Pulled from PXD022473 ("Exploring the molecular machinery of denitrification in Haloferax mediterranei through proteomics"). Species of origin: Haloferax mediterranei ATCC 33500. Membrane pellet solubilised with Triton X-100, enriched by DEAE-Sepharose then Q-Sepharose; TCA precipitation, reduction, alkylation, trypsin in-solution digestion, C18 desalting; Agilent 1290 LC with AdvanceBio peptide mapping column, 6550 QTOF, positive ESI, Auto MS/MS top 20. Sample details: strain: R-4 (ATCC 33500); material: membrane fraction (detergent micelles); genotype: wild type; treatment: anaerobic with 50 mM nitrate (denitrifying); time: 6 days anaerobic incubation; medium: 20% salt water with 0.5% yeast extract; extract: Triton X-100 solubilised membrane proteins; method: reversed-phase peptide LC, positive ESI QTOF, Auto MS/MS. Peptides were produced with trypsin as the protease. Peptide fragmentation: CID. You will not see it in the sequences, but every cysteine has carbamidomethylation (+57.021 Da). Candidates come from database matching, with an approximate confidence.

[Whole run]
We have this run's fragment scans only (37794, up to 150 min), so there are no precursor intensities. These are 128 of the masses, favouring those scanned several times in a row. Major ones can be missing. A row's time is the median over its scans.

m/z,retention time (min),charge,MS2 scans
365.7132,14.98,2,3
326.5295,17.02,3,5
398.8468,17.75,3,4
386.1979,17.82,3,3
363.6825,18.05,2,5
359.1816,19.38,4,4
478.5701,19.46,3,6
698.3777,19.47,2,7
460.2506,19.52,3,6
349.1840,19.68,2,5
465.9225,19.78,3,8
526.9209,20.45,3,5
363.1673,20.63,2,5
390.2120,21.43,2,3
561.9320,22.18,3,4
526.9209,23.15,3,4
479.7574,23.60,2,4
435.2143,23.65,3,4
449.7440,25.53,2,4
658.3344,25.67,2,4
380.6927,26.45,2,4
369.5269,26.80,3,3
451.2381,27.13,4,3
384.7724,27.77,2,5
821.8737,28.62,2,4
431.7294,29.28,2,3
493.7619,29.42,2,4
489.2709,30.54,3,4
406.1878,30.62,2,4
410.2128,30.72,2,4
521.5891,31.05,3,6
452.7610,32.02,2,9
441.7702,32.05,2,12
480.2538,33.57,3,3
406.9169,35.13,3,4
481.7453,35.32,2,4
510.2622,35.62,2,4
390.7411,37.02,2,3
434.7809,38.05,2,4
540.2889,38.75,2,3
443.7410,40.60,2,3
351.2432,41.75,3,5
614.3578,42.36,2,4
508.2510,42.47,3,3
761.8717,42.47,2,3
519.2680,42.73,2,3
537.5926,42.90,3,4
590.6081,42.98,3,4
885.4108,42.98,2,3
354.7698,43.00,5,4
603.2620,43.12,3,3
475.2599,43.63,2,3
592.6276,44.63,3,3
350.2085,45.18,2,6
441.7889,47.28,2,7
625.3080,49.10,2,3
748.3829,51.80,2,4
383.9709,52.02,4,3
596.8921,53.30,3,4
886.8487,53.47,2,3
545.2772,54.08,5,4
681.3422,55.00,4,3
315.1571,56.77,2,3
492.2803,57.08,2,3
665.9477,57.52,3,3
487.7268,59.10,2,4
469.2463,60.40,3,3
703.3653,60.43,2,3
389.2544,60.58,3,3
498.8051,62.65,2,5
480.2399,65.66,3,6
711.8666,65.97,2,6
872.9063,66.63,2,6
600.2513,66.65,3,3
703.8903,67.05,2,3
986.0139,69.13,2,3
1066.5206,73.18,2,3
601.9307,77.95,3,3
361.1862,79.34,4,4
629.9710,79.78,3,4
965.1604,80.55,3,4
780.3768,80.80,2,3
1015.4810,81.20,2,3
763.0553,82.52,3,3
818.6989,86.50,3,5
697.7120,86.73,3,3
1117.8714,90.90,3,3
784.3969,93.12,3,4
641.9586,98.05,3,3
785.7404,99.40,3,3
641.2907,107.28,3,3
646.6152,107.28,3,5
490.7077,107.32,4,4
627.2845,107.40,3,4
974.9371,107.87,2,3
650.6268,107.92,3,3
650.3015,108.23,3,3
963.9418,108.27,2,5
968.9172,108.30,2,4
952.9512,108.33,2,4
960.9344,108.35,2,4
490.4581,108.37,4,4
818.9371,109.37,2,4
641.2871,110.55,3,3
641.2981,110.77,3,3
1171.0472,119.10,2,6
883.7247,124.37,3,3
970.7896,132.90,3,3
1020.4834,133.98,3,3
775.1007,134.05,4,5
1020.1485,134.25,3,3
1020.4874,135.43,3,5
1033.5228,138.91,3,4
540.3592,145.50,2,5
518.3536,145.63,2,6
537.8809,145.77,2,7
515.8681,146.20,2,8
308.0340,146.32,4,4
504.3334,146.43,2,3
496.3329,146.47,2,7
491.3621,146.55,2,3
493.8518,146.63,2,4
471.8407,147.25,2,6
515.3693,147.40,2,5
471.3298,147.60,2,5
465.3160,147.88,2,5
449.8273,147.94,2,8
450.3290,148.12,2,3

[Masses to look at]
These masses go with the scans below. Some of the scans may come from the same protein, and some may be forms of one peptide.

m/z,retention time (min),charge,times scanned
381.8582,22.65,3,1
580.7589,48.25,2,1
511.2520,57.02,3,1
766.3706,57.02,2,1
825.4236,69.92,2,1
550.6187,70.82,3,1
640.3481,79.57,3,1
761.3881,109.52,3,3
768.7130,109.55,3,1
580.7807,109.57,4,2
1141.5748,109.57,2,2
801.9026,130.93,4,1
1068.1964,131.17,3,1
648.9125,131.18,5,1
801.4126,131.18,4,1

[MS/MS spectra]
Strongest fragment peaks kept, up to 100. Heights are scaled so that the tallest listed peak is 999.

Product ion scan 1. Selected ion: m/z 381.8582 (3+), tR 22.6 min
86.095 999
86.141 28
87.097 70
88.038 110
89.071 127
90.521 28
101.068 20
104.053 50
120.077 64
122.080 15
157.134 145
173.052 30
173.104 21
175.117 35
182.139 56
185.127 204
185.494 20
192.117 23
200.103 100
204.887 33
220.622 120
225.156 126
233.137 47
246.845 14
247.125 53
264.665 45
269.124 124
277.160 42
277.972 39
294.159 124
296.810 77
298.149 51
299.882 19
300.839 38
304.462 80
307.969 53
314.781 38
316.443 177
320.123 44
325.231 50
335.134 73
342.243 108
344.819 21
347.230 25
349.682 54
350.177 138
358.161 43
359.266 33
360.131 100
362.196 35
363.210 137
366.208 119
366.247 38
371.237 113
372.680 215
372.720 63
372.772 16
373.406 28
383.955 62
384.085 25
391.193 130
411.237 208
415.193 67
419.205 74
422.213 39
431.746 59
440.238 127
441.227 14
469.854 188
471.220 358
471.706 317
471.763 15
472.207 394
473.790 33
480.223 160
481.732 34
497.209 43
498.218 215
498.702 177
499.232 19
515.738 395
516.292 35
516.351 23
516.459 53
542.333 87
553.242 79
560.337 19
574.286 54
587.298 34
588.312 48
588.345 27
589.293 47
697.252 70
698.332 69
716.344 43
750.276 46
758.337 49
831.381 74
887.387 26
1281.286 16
Proposed sequence: IAQDEFGHAR, 99%
Protein: Phenylacetate-CoA oxygenase subunit PaaI (paaC, I3RB87)
Fragment annotation: 86.095 immonium L/I, 87.097 immonium L/I+i, 88.038 immonium D, 157.134 a2, 175.117 y1, 185.127 b2, 220.622 y4²⁺, 294.159 y5²⁺, 440.238 y4, 471.220 y8-H2O²⁺, 471.706 y8-NH3²⁺, 480.223 y8²⁺, 515.738 y9²⁺, 587.298 y5, 698.332 y6-H2O, 716.344 y6, 831.381 y7

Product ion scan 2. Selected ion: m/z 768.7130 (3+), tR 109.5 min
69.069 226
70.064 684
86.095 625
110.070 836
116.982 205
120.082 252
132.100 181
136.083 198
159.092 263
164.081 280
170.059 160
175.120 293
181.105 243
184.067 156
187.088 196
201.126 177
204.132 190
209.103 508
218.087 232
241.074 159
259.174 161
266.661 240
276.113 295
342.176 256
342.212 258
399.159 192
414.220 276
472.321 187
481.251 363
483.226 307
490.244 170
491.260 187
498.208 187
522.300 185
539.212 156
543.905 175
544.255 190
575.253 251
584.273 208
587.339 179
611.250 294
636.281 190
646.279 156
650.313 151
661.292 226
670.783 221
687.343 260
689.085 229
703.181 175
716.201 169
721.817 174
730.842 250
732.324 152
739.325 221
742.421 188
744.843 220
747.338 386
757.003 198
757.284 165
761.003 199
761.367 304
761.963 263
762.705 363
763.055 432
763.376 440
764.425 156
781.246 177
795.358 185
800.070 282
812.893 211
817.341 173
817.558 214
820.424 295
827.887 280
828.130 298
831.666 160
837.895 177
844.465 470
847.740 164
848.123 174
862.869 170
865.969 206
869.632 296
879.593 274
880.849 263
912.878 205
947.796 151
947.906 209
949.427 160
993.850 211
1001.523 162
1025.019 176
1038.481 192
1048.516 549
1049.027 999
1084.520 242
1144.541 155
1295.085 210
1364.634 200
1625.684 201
Proposed sequence: HATLVELPFEEGDWADAILR and a sodium ion in place of a proton (+21.982 Da), position not fixed by the fragments, 35%
Protein: Phenylacetate-CoA oxygenase subunit PaaI (paaC, I3RB87), if the peptide is right
Fragment annotation: 70.064 immonium P, 86.095 immonium L/I, 110.070 immonium H, 120.082 immonium F, 159.092 immonium W, 175.120 y1, 181.105 a2, 209.103 b2, 414.220 y7-NH3²⁺, 472.321 y4, 522.300 b5, 584.273 y10²⁺, 730.842 b13²⁺, 762.705 precursor-H2O³⁺, 764.425 b7, 844.465 y7, 1038.481 y9, 1048.516 y18²⁺

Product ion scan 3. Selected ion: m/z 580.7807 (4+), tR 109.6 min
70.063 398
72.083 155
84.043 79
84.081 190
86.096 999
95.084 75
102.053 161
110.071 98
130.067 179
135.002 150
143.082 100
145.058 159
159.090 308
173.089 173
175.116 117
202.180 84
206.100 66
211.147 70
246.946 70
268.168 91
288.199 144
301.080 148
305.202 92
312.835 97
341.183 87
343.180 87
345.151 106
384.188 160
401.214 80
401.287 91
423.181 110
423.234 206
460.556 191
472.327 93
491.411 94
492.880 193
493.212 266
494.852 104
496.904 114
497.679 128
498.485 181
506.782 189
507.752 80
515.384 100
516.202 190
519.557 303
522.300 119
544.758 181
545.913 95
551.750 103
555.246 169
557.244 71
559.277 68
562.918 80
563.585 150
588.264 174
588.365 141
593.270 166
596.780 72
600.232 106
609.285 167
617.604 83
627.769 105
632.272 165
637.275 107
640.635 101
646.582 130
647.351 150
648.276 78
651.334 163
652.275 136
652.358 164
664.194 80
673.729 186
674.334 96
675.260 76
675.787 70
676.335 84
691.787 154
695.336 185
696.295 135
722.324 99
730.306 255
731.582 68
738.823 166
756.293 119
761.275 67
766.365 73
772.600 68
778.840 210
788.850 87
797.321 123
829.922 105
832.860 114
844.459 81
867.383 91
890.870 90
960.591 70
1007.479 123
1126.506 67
Proposed sequence: HATLVELPFEEGDWADAILR, carrying a calcium ion in place of two protons (+37.947 Da) at an undetermined site, 90%
Protein: Phenylacetate-CoA oxygenase subunit PaaI (paaC, I3RB87)
Fragment annotation: 70.063 immonium P, 72.083 immonium V, 84.043 immonium E-H2O, 86.096 immonium L/I, 110.071 immonium H, 159.090 immonium W, 175.116 y1, 288.199 y2, 401.287 y3, 423.234 b4, 472.327 y4, 522.300 b5, 588.264 b10²⁺, 648.276 y11-NH3²⁺, 651.334 b6, 730.306 y12²⁺, 738.823 b13²⁺, 778.840 y13²⁺, 844.459 y7, 867.383 b15²⁺

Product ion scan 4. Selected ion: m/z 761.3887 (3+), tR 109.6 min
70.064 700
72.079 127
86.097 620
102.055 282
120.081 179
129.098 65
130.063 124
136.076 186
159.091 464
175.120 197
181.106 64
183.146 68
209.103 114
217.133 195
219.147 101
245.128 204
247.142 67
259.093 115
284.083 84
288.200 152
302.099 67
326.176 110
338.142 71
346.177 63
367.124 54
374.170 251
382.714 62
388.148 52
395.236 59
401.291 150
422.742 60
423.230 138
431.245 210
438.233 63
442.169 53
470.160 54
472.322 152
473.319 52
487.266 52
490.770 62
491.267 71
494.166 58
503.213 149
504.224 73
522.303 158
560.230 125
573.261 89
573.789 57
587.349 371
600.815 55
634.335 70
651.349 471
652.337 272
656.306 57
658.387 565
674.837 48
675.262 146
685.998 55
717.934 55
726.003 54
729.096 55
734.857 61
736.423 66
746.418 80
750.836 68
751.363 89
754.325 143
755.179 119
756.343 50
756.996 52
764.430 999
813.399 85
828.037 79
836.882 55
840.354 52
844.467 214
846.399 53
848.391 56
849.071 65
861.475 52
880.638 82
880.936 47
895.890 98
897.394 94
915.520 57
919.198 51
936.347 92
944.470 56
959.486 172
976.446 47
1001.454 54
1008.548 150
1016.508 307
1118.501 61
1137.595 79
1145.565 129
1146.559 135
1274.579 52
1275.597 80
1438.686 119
Against scan 3, this peptide measures about 37.95 Da lighter. Recurring here: scan 3's b4, b5, b6, y1, y2, y3, y4 and y7. Shifted by that mass, divided by the ion's charge: that scan's b15²⁺ to 848.391.
Proposed sequence: HATLVELPFEEGDWADAILR, 99%
Protein: Phenylacetate-CoA oxygenase subunit PaaI (paaC, I3RB87)
Fragment annotation: 70.064 immonium P, 72.079 immonium V, 86.097 immonium L/I, 102.055 immonium E, 120.081 immonium F, 159.091 immonium W, 175.120 y1, 181.106 a2, 209.103 b2, 217.133 int PF-CO, 245.128 int PF, 259.093 int EE, 288.200 y2, 302.099 int EGD, 326.176 b6²⁺, 374.170 int PFE, 382.714 b7²⁺, 401.291 y3, 422.742 y7²⁺, 423.230 b4, 431.245 b8²⁺, 472.322 y4, 503.213 int PFEE, 522.303 b5, 587.349 y5, 651.349 b6, 658.387 y6, 675.262 int PFEEGD, 746.418 b7-H2O, 751.363 y13-NH3²⁺, 764.430 b7, 844.467 y7, 848.391 b15²⁺, 861.475 b8, 880.936 y15²⁺, 959.486 y8, 1008.548 b9, 1016.508 y9, 1137.595 b10, 1145.565 y10, 1146.559 y10+i, 1274.579 y11, 1438.686 b13

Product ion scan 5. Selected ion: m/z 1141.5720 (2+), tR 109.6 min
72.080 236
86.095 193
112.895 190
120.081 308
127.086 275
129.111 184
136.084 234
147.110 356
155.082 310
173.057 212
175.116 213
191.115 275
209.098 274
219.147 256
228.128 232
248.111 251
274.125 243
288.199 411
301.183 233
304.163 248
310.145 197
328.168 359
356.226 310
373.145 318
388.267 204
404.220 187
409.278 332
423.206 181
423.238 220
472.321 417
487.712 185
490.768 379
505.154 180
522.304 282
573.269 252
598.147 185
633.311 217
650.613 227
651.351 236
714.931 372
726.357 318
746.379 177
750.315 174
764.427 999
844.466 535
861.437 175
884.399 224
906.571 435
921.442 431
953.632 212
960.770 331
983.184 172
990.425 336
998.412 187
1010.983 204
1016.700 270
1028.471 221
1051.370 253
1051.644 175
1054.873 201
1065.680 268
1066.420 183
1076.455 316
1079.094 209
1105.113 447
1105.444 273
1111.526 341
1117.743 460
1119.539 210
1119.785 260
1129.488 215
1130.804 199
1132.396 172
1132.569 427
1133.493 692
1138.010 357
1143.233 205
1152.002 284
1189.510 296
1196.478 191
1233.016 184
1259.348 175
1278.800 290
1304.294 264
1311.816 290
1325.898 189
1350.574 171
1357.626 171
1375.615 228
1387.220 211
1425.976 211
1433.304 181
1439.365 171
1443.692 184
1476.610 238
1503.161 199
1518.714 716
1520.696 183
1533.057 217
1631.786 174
The same neutral mass as scan 4, at another charge and at about the same time. Recurring here: that scan's b4, b5, b6, b7, y1, y2, y4 and y7.
Proposed sequence: HATLVELPFEEGDWADAILR, 90%
Protein: Phenylacetate-CoA oxygenase subunit PaaI (paaC, I3RB87)
Fragment annotation: 72.080 immonium V, 86.095 immonium L/I, 120.081 immonium F, 175.116 y1, 288.199 y2, 310.145 b3, 423.238 b4, 472.321 y4, 522.304 b5, 573.269 y10²⁺, 651.351 b6, 764.427 b7, 844.466 y7, 921.442 y16-H2O²⁺, 1132.569 precursor-H2O²⁺, 1518.714 y13, 1631.786 y14

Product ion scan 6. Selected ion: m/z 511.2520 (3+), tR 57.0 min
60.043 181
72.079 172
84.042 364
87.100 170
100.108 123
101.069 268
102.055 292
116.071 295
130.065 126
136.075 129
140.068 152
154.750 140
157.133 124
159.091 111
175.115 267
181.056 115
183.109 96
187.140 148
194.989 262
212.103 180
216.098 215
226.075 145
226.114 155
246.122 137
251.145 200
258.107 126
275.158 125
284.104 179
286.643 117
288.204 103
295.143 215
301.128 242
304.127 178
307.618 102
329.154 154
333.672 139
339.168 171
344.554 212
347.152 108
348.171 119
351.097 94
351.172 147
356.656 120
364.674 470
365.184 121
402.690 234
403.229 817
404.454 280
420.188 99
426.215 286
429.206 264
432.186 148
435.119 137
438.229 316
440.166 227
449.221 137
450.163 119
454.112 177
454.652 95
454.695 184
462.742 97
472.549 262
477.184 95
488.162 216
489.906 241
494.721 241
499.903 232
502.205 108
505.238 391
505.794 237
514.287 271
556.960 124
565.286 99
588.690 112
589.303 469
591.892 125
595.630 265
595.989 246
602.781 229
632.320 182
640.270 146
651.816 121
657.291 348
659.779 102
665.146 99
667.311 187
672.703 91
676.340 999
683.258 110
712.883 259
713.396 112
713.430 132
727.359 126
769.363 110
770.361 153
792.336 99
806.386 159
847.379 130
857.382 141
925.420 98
Proposed sequence: YHLENAQSWLDR, 99%
Protein: Phenylacetate-CoA oxygenase subunit PaaI (paaC, I3RB87)
Fragment annotation: 101.069 immonium Q, 102.055 immonium E, 136.075 immonium Y, 159.091 immonium W, 286.643 y4-NH3²⁺, 301.128 b2, 329.154 b5²⁺, 364.674 b6²⁺, 403.229 y3, 420.188 b7-NH3²⁺, 438.229 y7²⁺, 505.238 precursor-H2O³⁺, 589.303 y4, 640.270 b5-NH3, 657.291 b5, 676.340 y5, 925.420 b8-H2O

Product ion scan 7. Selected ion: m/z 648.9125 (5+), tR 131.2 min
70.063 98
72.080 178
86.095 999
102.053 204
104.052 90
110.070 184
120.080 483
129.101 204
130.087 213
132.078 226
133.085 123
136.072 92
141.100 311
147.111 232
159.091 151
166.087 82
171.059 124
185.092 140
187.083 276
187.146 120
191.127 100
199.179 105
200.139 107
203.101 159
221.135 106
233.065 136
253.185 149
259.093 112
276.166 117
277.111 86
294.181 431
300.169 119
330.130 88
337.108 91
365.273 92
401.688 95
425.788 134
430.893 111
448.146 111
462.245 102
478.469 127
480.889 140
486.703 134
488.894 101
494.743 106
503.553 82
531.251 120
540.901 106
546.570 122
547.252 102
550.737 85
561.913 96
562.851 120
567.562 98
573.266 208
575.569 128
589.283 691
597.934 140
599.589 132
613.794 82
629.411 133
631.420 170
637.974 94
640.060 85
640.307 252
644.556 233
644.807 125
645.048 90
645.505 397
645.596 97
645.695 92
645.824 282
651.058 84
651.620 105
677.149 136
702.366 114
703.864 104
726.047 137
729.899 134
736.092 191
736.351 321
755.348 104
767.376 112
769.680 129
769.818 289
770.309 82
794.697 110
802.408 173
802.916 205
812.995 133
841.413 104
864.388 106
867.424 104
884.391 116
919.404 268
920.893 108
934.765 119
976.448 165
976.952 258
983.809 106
Proposed sequence: LWYDLLEELGHTEAELIWERPADEFK with a calcium ion in place of two protons (+37.947 Da) (unlocalised), 40%
Protein: Phenylacetate-CoA oxygenase subunit PaaI (paaC, I3RB87), if the peptide is right
Fragment annotation: 70.063 immonium P, 86.095 immonium L/I, 102.053 immonium E, 110.070 immonium H, 120.080 immonium F, 129.101 y1-H2O, 130.087 y1-NH3, 147.111 y1, 159.091 immonium W, 294.181 y2, 300.169 b2, 330.130 int EAE, 589.283 y9²⁺, 645.505 precursor-NH3⁵⁺, 645.824 y10²⁺, 702.366 y11²⁺, 802.408 y13²⁺, 802.916 y13²⁺+i, 919.404 b15²⁺

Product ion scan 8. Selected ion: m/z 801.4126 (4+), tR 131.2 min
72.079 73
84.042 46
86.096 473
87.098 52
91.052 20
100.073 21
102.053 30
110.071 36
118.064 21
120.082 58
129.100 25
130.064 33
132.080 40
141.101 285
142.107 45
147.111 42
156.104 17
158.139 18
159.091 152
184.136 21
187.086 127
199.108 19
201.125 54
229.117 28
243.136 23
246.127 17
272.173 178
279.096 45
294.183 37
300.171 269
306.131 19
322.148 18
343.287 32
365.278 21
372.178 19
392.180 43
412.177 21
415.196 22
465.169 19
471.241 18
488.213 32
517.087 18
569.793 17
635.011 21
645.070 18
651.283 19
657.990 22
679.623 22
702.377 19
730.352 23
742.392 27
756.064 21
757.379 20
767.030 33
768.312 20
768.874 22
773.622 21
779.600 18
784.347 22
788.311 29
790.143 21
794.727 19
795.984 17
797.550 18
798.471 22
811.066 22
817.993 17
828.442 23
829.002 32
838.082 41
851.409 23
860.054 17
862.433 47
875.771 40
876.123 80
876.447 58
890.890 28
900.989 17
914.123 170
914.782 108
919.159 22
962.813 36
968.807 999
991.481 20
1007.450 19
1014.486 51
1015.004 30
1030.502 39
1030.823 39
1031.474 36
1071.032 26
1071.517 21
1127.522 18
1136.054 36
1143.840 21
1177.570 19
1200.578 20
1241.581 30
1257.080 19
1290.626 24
Proposed sequence: LWYDLLEELGHTEAELIWERPADEFK, 90%
Protein: Phenylacetate-CoA oxygenase subunit PaaI (paaC, I3RB87)
Fragment annotation: 86.096 immonium L/I, 87.098 immonium L/I+i, 102.053 immonium E, 110.071 immonium H, 120.082 immonium F, 147.111 y1, 159.091 immonium W, 272.173 a2, 294.183 y2, 300.171 b2, 372.178 int LEE, 392.180 int YDL, 471.241 int DLLE, 702.377 y11²⁺, 757.379 y19³⁺, 838.082 y21³⁺, 862.433 y7, 875.771 y22³⁺, 914.123 y23³⁺, 991.481 y8, 1014.486 y17²⁺, 1030.502 y25³⁺, 1071.032 y18²⁺, 1177.570 y9, 1290.626 y10

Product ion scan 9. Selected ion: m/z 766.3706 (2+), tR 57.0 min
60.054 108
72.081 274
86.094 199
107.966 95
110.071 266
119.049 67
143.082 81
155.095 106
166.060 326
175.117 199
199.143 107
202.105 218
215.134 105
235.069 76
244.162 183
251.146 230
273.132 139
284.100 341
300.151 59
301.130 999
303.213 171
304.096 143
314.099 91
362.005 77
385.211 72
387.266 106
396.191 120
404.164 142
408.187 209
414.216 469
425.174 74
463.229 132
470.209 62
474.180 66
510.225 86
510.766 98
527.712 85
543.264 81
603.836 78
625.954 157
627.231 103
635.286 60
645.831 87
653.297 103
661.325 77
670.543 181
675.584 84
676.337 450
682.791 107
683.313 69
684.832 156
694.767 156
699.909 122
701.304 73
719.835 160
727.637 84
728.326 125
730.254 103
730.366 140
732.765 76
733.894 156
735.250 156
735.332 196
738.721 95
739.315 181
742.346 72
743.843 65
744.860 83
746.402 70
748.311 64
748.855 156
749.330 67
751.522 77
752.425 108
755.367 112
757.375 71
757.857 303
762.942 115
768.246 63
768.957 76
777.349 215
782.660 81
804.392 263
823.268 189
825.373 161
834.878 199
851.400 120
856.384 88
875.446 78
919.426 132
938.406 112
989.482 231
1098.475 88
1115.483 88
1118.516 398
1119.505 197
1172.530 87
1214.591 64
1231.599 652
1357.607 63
Proposed sequence: YHLENAQSWLDR, 99%
Protein: Phenylacetate-CoA oxygenase subunit PaaI (paaC, I3RB87)
Fragment annotation: 86.094 immonium L/I, 110.071 immonium H, 175.117 y1, 273.132 a2, 301.130 b2, 385.211 y3-H2O, 414.216 b3, 543.264 b4, 676.337 y5, 684.832 y11²⁺, 728.326 b6, 757.375 precursor-H2O²⁺, 757.857 precursor-NH3²⁺, 804.392 y6, 856.384 b7, 875.446 y7, 989.482 y8, 1118.516 y9, 1214.591 y10-NH3, 1231.599 y10, 1357.607 b11

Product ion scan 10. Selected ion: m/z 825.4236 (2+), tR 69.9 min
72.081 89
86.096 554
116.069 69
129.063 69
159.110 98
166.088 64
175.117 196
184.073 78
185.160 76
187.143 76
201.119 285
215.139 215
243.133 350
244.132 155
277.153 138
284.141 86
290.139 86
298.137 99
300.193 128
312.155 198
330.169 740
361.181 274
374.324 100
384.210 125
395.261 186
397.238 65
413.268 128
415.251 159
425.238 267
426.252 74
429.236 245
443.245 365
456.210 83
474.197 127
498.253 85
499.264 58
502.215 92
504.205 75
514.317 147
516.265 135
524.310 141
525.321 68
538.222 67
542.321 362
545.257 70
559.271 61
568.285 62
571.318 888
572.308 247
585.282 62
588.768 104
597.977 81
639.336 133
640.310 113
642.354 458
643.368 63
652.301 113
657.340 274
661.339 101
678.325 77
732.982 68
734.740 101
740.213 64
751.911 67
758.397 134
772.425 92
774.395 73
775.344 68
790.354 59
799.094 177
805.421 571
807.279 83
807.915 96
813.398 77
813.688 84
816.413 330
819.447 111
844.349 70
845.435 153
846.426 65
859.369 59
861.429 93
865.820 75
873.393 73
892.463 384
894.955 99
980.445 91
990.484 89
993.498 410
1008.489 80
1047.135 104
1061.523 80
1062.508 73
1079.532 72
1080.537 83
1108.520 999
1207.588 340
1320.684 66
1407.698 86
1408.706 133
Proposed sequence: LESLVDTSYAPLADR, 99%
Protein: Phenylacetate-CoA oxygenase subunit PaaI (paaC, I3RB87)
Fragment annotation: 72.081 immonium V, 86.096 immonium L/I, 175.117 y1, 215.139 a2, 243.133 b2, 300.193 int SLV, 312.155 b3-H2O, 330.169 b3, 361.181 y3, 415.251 a4, 425.238 b4-H2O, 429.236 int ESLV, 443.245 b4, 524.310 b5-H2O, 542.321 b5, 571.318 y5, 639.336 b6-H2O, 642.354 y6, 657.340 b6, 758.397 b7, 805.421 y7, 816.413 precursor-H2O²⁺, 845.435 b8, 892.463 y8, 990.484 b9-H2O, 993.498 y9, 1008.489 b9, 1061.523 b10-H2O, 1079.532 b10, 1080.537 b10+i, 1108.520 y10, 1207.588 y11, 1320.684 y12, 1407.698 y13, 1408.706 y13+i

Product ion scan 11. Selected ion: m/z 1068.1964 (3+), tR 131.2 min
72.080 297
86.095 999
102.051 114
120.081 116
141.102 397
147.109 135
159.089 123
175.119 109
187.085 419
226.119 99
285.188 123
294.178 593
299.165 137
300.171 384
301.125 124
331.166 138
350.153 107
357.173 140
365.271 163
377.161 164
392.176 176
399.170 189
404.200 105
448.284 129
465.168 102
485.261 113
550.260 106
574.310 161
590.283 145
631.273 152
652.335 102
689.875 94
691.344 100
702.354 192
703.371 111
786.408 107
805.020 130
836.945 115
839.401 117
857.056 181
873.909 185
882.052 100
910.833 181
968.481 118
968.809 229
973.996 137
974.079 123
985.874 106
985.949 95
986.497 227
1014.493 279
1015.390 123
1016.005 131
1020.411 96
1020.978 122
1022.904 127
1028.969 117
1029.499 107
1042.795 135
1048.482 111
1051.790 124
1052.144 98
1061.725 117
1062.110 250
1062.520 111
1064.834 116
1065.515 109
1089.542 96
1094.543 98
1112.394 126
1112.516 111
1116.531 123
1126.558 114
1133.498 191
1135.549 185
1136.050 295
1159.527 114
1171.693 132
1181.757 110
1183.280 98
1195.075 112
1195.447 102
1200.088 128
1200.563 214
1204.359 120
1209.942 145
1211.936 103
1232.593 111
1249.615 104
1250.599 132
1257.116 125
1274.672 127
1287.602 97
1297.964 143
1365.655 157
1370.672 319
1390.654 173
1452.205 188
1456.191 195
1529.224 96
The same neutral mass as scan 8, in a different charge state and at about the same time. Shared peaks include that scan's b2, y2 and y17²⁺.
Proposed sequence: LWYDLLEELGHTEAELIWERPADEFK, 90%
Protein: Phenylacetate-CoA oxygenase subunit PaaI (paaC, I3RB87)
Fragment annotation: 86.095 immonium L/I, 120.081 immonium F, 159.089 immonium W, 294.178 y2, 300.171 b2, 485.261 int LLEE, 691.344 b5, 786.408 b6-H2O, 1014.493 y17²⁺, 1062.520 b8, 1126.558 y19-H2O²⁺, 1135.549 y19²⁺, 1136.050 y19²⁺+i, 1200.088 y20²⁺, 1370.672 y23²⁺, 1452.205 y24²⁺

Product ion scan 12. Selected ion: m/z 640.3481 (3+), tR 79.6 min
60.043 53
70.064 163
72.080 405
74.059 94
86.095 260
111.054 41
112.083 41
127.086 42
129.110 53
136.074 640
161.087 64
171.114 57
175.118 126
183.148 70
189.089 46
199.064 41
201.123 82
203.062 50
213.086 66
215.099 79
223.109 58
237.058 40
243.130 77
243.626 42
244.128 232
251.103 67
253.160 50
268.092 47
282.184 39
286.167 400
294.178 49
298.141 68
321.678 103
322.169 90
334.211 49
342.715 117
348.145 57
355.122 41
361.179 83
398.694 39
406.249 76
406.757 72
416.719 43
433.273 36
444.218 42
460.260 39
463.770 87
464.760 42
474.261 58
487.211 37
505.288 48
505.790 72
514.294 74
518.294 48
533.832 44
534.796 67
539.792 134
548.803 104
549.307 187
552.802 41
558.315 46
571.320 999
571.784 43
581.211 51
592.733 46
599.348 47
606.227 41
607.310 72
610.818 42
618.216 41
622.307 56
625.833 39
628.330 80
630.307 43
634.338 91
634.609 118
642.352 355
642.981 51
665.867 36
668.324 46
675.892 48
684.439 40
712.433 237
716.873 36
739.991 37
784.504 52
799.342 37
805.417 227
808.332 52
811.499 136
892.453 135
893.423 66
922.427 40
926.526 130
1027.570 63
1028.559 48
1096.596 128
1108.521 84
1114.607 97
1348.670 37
Against scan 10, this peptide measures about 269.19 Da heavier. The peaks in common include that scan's y1, y3, y5, y6, y7, y8 and y10. Moved by the same mass: scan 10's b3 to 599.348 (b5 here), b4 to 712.433 (b6 here), b5 to 811.499 (b7 here), b6 to 926.526 (b8 here), b7 to 1027.570 (b9 here).
Proposed sequence: LRLESLVDTSYAPLADR, 99%
Protein: Phenylacetate-CoA oxygenase subunit PaaI (paaC, I3RB87)
Fragment annotation: 60.043 immonium S, 70.064 immonium P, 72.080 immonium V, 74.059 immonium T, 86.095 immonium L/I, 127.086 b2-NH3²⁺, 136.074 immonium Y, 175.118 y1, 201.123 int SL, 215.099 int VD, 243.130 int LE, 251.103 int SY, 286.167 y5²⁺, 321.678 y6²⁺, 361.179 y3, 406.249 b7²⁺, 463.770 b8²⁺, 474.261 y4, 505.288 b9-H2O²⁺, 514.294 b9²⁺, 548.803 b10-H2O²⁺, 571.320 y5, 599.348 b5, 634.338 precursor-H2O³⁺, 642.352 y6, 684.439 a6, 712.433 b6, 805.417 y7, 811.499 b7, 892.453 y8, 926.526 b8, 1027.570 b9, 1096.596 b10-H2O, 1108.521 y10, 1114.607 b10

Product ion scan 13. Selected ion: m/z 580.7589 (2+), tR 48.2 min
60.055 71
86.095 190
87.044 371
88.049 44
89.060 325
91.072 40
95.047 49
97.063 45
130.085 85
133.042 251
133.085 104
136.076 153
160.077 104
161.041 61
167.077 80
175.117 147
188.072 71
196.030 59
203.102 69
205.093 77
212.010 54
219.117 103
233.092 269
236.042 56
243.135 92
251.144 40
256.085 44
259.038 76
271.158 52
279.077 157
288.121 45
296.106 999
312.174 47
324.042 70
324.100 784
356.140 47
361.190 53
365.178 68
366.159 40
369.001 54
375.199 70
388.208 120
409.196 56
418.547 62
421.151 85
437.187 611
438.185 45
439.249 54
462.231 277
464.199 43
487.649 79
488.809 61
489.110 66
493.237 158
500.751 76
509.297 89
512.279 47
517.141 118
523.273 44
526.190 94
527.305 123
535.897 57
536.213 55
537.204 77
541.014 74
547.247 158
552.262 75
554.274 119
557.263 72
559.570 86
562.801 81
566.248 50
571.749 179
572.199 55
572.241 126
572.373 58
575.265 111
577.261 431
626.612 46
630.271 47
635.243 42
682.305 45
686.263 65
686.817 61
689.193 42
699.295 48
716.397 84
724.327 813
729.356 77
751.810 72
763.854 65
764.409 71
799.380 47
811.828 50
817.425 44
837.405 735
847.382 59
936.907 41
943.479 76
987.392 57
Proposed sequence: CYLFDSAER, 99%
Protein: Phenylacetate-CoA oxygenase subunit PaaI (paaC, I3RB87)
Fragment annotation: 86.095 immonium L/I, 133.042 a1, 136.076 immonium Y, 175.117 y1, 288.121 int SAE, 296.106 a2, 324.100 b2, 375.199 y3, 409.196 a3, 437.187 b3, 462.231 y4, 566.248 b4-H2O, 571.749 precursor-H2O²⁺, 572.241 precursor-NH3²⁺, 577.261 y5, 724.327 y6, 837.405 y7

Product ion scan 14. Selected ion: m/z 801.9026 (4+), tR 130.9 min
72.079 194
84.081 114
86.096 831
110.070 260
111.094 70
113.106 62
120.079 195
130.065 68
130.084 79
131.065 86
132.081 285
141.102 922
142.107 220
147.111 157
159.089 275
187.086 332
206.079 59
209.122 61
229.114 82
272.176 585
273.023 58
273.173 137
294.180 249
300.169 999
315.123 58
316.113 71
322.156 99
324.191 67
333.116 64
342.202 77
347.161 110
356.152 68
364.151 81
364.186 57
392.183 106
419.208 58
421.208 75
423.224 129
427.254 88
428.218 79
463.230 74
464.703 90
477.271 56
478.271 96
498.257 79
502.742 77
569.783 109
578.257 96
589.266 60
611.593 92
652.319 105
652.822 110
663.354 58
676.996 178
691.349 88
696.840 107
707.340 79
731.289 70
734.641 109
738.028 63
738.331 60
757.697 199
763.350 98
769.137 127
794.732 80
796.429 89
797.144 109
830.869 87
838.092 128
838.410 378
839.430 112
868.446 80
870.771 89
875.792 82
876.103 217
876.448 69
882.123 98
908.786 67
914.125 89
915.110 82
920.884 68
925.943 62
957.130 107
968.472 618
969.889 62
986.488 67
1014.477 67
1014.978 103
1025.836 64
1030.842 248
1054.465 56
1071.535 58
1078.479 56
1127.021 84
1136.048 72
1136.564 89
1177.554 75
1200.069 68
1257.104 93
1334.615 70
Proposed sequence: LWYDLLEELGHTEAELIWERPADEFK as its M+2 isotope, 90%
Protein: Phenylacetate-CoA oxygenase subunit PaaI (paaC, I3RB87)
Fragment annotation: 84.081 immonium K-NH3, 86.096 immonium L/I, 110.070 immonium H, 120.079 immonium F, 130.084 y1-NH3, 147.111 y1, 159.089 immonium W, 272.176 a2, 294.180 y2, 300.169 b2, 316.113 int ADE, 342.202 int DLL, 392.183 int YDL, 423.224 y3, 427.254 int AELI, 463.230 b3, 578.257 b4, 691.349 b5, 797.144 precursor-NH3⁴⁺, 838.092 y21³⁺, 875.792 y22³⁺, 914.125 y23³⁺, 968.472 y24³⁺, 1014.477 y17²⁺, 1014.978 y17²⁺+i, 1177.554 y9, 1200.069 y20²⁺

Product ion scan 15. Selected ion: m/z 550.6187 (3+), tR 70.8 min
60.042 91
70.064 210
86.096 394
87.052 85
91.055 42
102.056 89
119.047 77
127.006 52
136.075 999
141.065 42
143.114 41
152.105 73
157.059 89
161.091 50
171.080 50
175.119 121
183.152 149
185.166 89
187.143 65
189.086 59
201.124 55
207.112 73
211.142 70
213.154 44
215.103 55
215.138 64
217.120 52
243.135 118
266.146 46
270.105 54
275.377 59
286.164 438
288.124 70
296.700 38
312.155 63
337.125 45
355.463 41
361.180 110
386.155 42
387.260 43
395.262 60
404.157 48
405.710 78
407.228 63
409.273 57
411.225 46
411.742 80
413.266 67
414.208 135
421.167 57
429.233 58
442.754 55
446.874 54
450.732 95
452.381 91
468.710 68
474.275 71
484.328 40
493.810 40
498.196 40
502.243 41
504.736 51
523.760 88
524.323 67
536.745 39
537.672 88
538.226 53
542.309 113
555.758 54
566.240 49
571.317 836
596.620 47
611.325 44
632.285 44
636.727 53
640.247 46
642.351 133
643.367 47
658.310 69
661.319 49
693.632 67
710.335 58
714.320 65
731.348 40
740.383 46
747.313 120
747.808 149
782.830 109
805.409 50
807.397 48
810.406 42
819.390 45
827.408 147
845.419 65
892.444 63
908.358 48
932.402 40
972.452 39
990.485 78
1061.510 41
The same neutral mass as scan 10, at another charge. Recurring here: scan 10's b5, b8, y1, y3, y5, y6, y7 and y8.
Proposed sequence: LESLVDTSYAPLADR, 98%
Protein: Phenylacetate-CoA oxygenase subunit PaaI (paaC, I3RB87)
Fragment annotation: 70.064 immonium P, 86.096 immonium L/I, 136.075 immonium Y, 161.091 int TS-CO, 175.119 y1, 189.086 int TS, 201.124 int SL, 211.142 int PL, 215.138 a2, 243.135 b2, 286.164 y5²⁺, 312.155 b3-H2O, 361.180 y3, 429.233 int ESLV, 474.275 y4, 542.309 b5, 571.317 y5, 642.351 y6, 740.383 b7-H2O, 805.409 y7, 827.408 b8-H2O, 845.419 b8, 892.444 y8, 990.485 b9-H2O, 1061.510 b10-H2O

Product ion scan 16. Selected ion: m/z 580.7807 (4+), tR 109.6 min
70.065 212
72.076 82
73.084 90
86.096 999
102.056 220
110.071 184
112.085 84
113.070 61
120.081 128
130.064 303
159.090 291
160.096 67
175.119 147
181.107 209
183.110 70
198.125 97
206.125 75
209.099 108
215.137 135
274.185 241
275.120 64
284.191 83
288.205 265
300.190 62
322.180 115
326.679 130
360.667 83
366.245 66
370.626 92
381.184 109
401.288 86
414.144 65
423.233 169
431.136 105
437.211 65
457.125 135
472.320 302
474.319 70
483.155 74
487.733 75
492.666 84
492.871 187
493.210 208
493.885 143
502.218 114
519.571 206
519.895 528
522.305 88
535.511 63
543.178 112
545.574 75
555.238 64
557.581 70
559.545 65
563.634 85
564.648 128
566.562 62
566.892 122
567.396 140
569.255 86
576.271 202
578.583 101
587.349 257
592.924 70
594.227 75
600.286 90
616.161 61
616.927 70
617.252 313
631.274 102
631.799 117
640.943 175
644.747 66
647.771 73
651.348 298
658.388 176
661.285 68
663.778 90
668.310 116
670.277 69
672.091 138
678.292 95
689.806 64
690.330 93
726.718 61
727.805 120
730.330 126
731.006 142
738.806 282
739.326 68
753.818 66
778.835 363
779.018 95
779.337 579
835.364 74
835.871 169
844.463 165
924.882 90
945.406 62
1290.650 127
The same precursor as scan 3 and at about the same time. Recurring here: that scan's b6, b13²⁺, y1, y2, y3, y4, y7 and y13²⁺.
Proposed sequence: HATLVELPFEEGDWADAILR, carrying a calcium ion in place of two protons (+37.947 Da) at an undetermined site, 90%
Protein: Phenylacetate-CoA oxygenase subunit PaaI (paaC, I3RB87)
Fragment annotation: 70.065 immonium P, 86.096 immonium L/I, 102.056 immonium E, 110.071 immonium H, 120.081 immonium F, 159.090 immonium W, 175.119 y1, 181.107 a2, 209.099 b2, 288.205 y2, 401.288 y3, 423.233 b4, 472.320 y4, 522.305 b5, 576.271 precursor-H2O⁴⁺, 587.349 y5, 647.771 y11-H2O²⁺, 651.348 b6, 658.388 y6, 738.806 b13²⁺, 778.835 y13²⁺, 779.337 y13²⁺+i, 844.463 y7, 924.882 b16²⁺

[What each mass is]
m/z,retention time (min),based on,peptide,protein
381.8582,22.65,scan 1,IAQDEFGHAR,paaC
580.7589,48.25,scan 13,CYLFDSAER,paaC
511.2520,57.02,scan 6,YHLENAQSWLDR,paaC
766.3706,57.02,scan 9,YHLENAQSWLDR,paaC
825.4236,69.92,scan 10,LESLVDTSYAPLADR,paaC
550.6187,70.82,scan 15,LESLVDTSYAPLADR,paaC
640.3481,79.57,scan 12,LRLESLVDTSYAPLADR,paaC
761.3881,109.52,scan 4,HATLVELPFEEGDWADAILR,paaC
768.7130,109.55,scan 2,"HATLVELPFEEGDWADAILR, carrying a sodium ion in place of a proton (+21.982 Da) at an undetermined site (only a guess)","paaC, if the peptide is right"
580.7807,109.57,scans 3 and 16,"HATLVELPFEEGDWADAILR, carrying a calcium ion in place of two protons (+37.947 Da) at an undetermined site",paaC
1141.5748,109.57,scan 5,HATLVELPFEEGDWADAILR,paaC
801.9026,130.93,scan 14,LWYDLLEELGHTEAELIWERPADEFK as its M+2 isotope,paaC
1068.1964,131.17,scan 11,LWYDLLEELGHTEAELIWERPADEFK,paaC
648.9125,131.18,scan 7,LWYDLLEELGHTEAELIWERPADEFK with a calcium ion in place of two protons (+37.947 Da); the site is not settled (only a guess),"paaC, if the peptide is right"
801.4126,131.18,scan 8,LWYDLLEELGHTEAELIWERPADEFK,paaC

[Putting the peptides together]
- Scans 1, 3, 4, 5, 6, 8, 9, 10, 11, 12, 13, 14, 15 and 16: 7 peptides of Phenylacetate-CoA oxygenase subunit PaaI (paaC, I3RB87). These scans cover residues 55-136 and 146-157 of its 272 residues. Scans 2 and 7 may belong here too.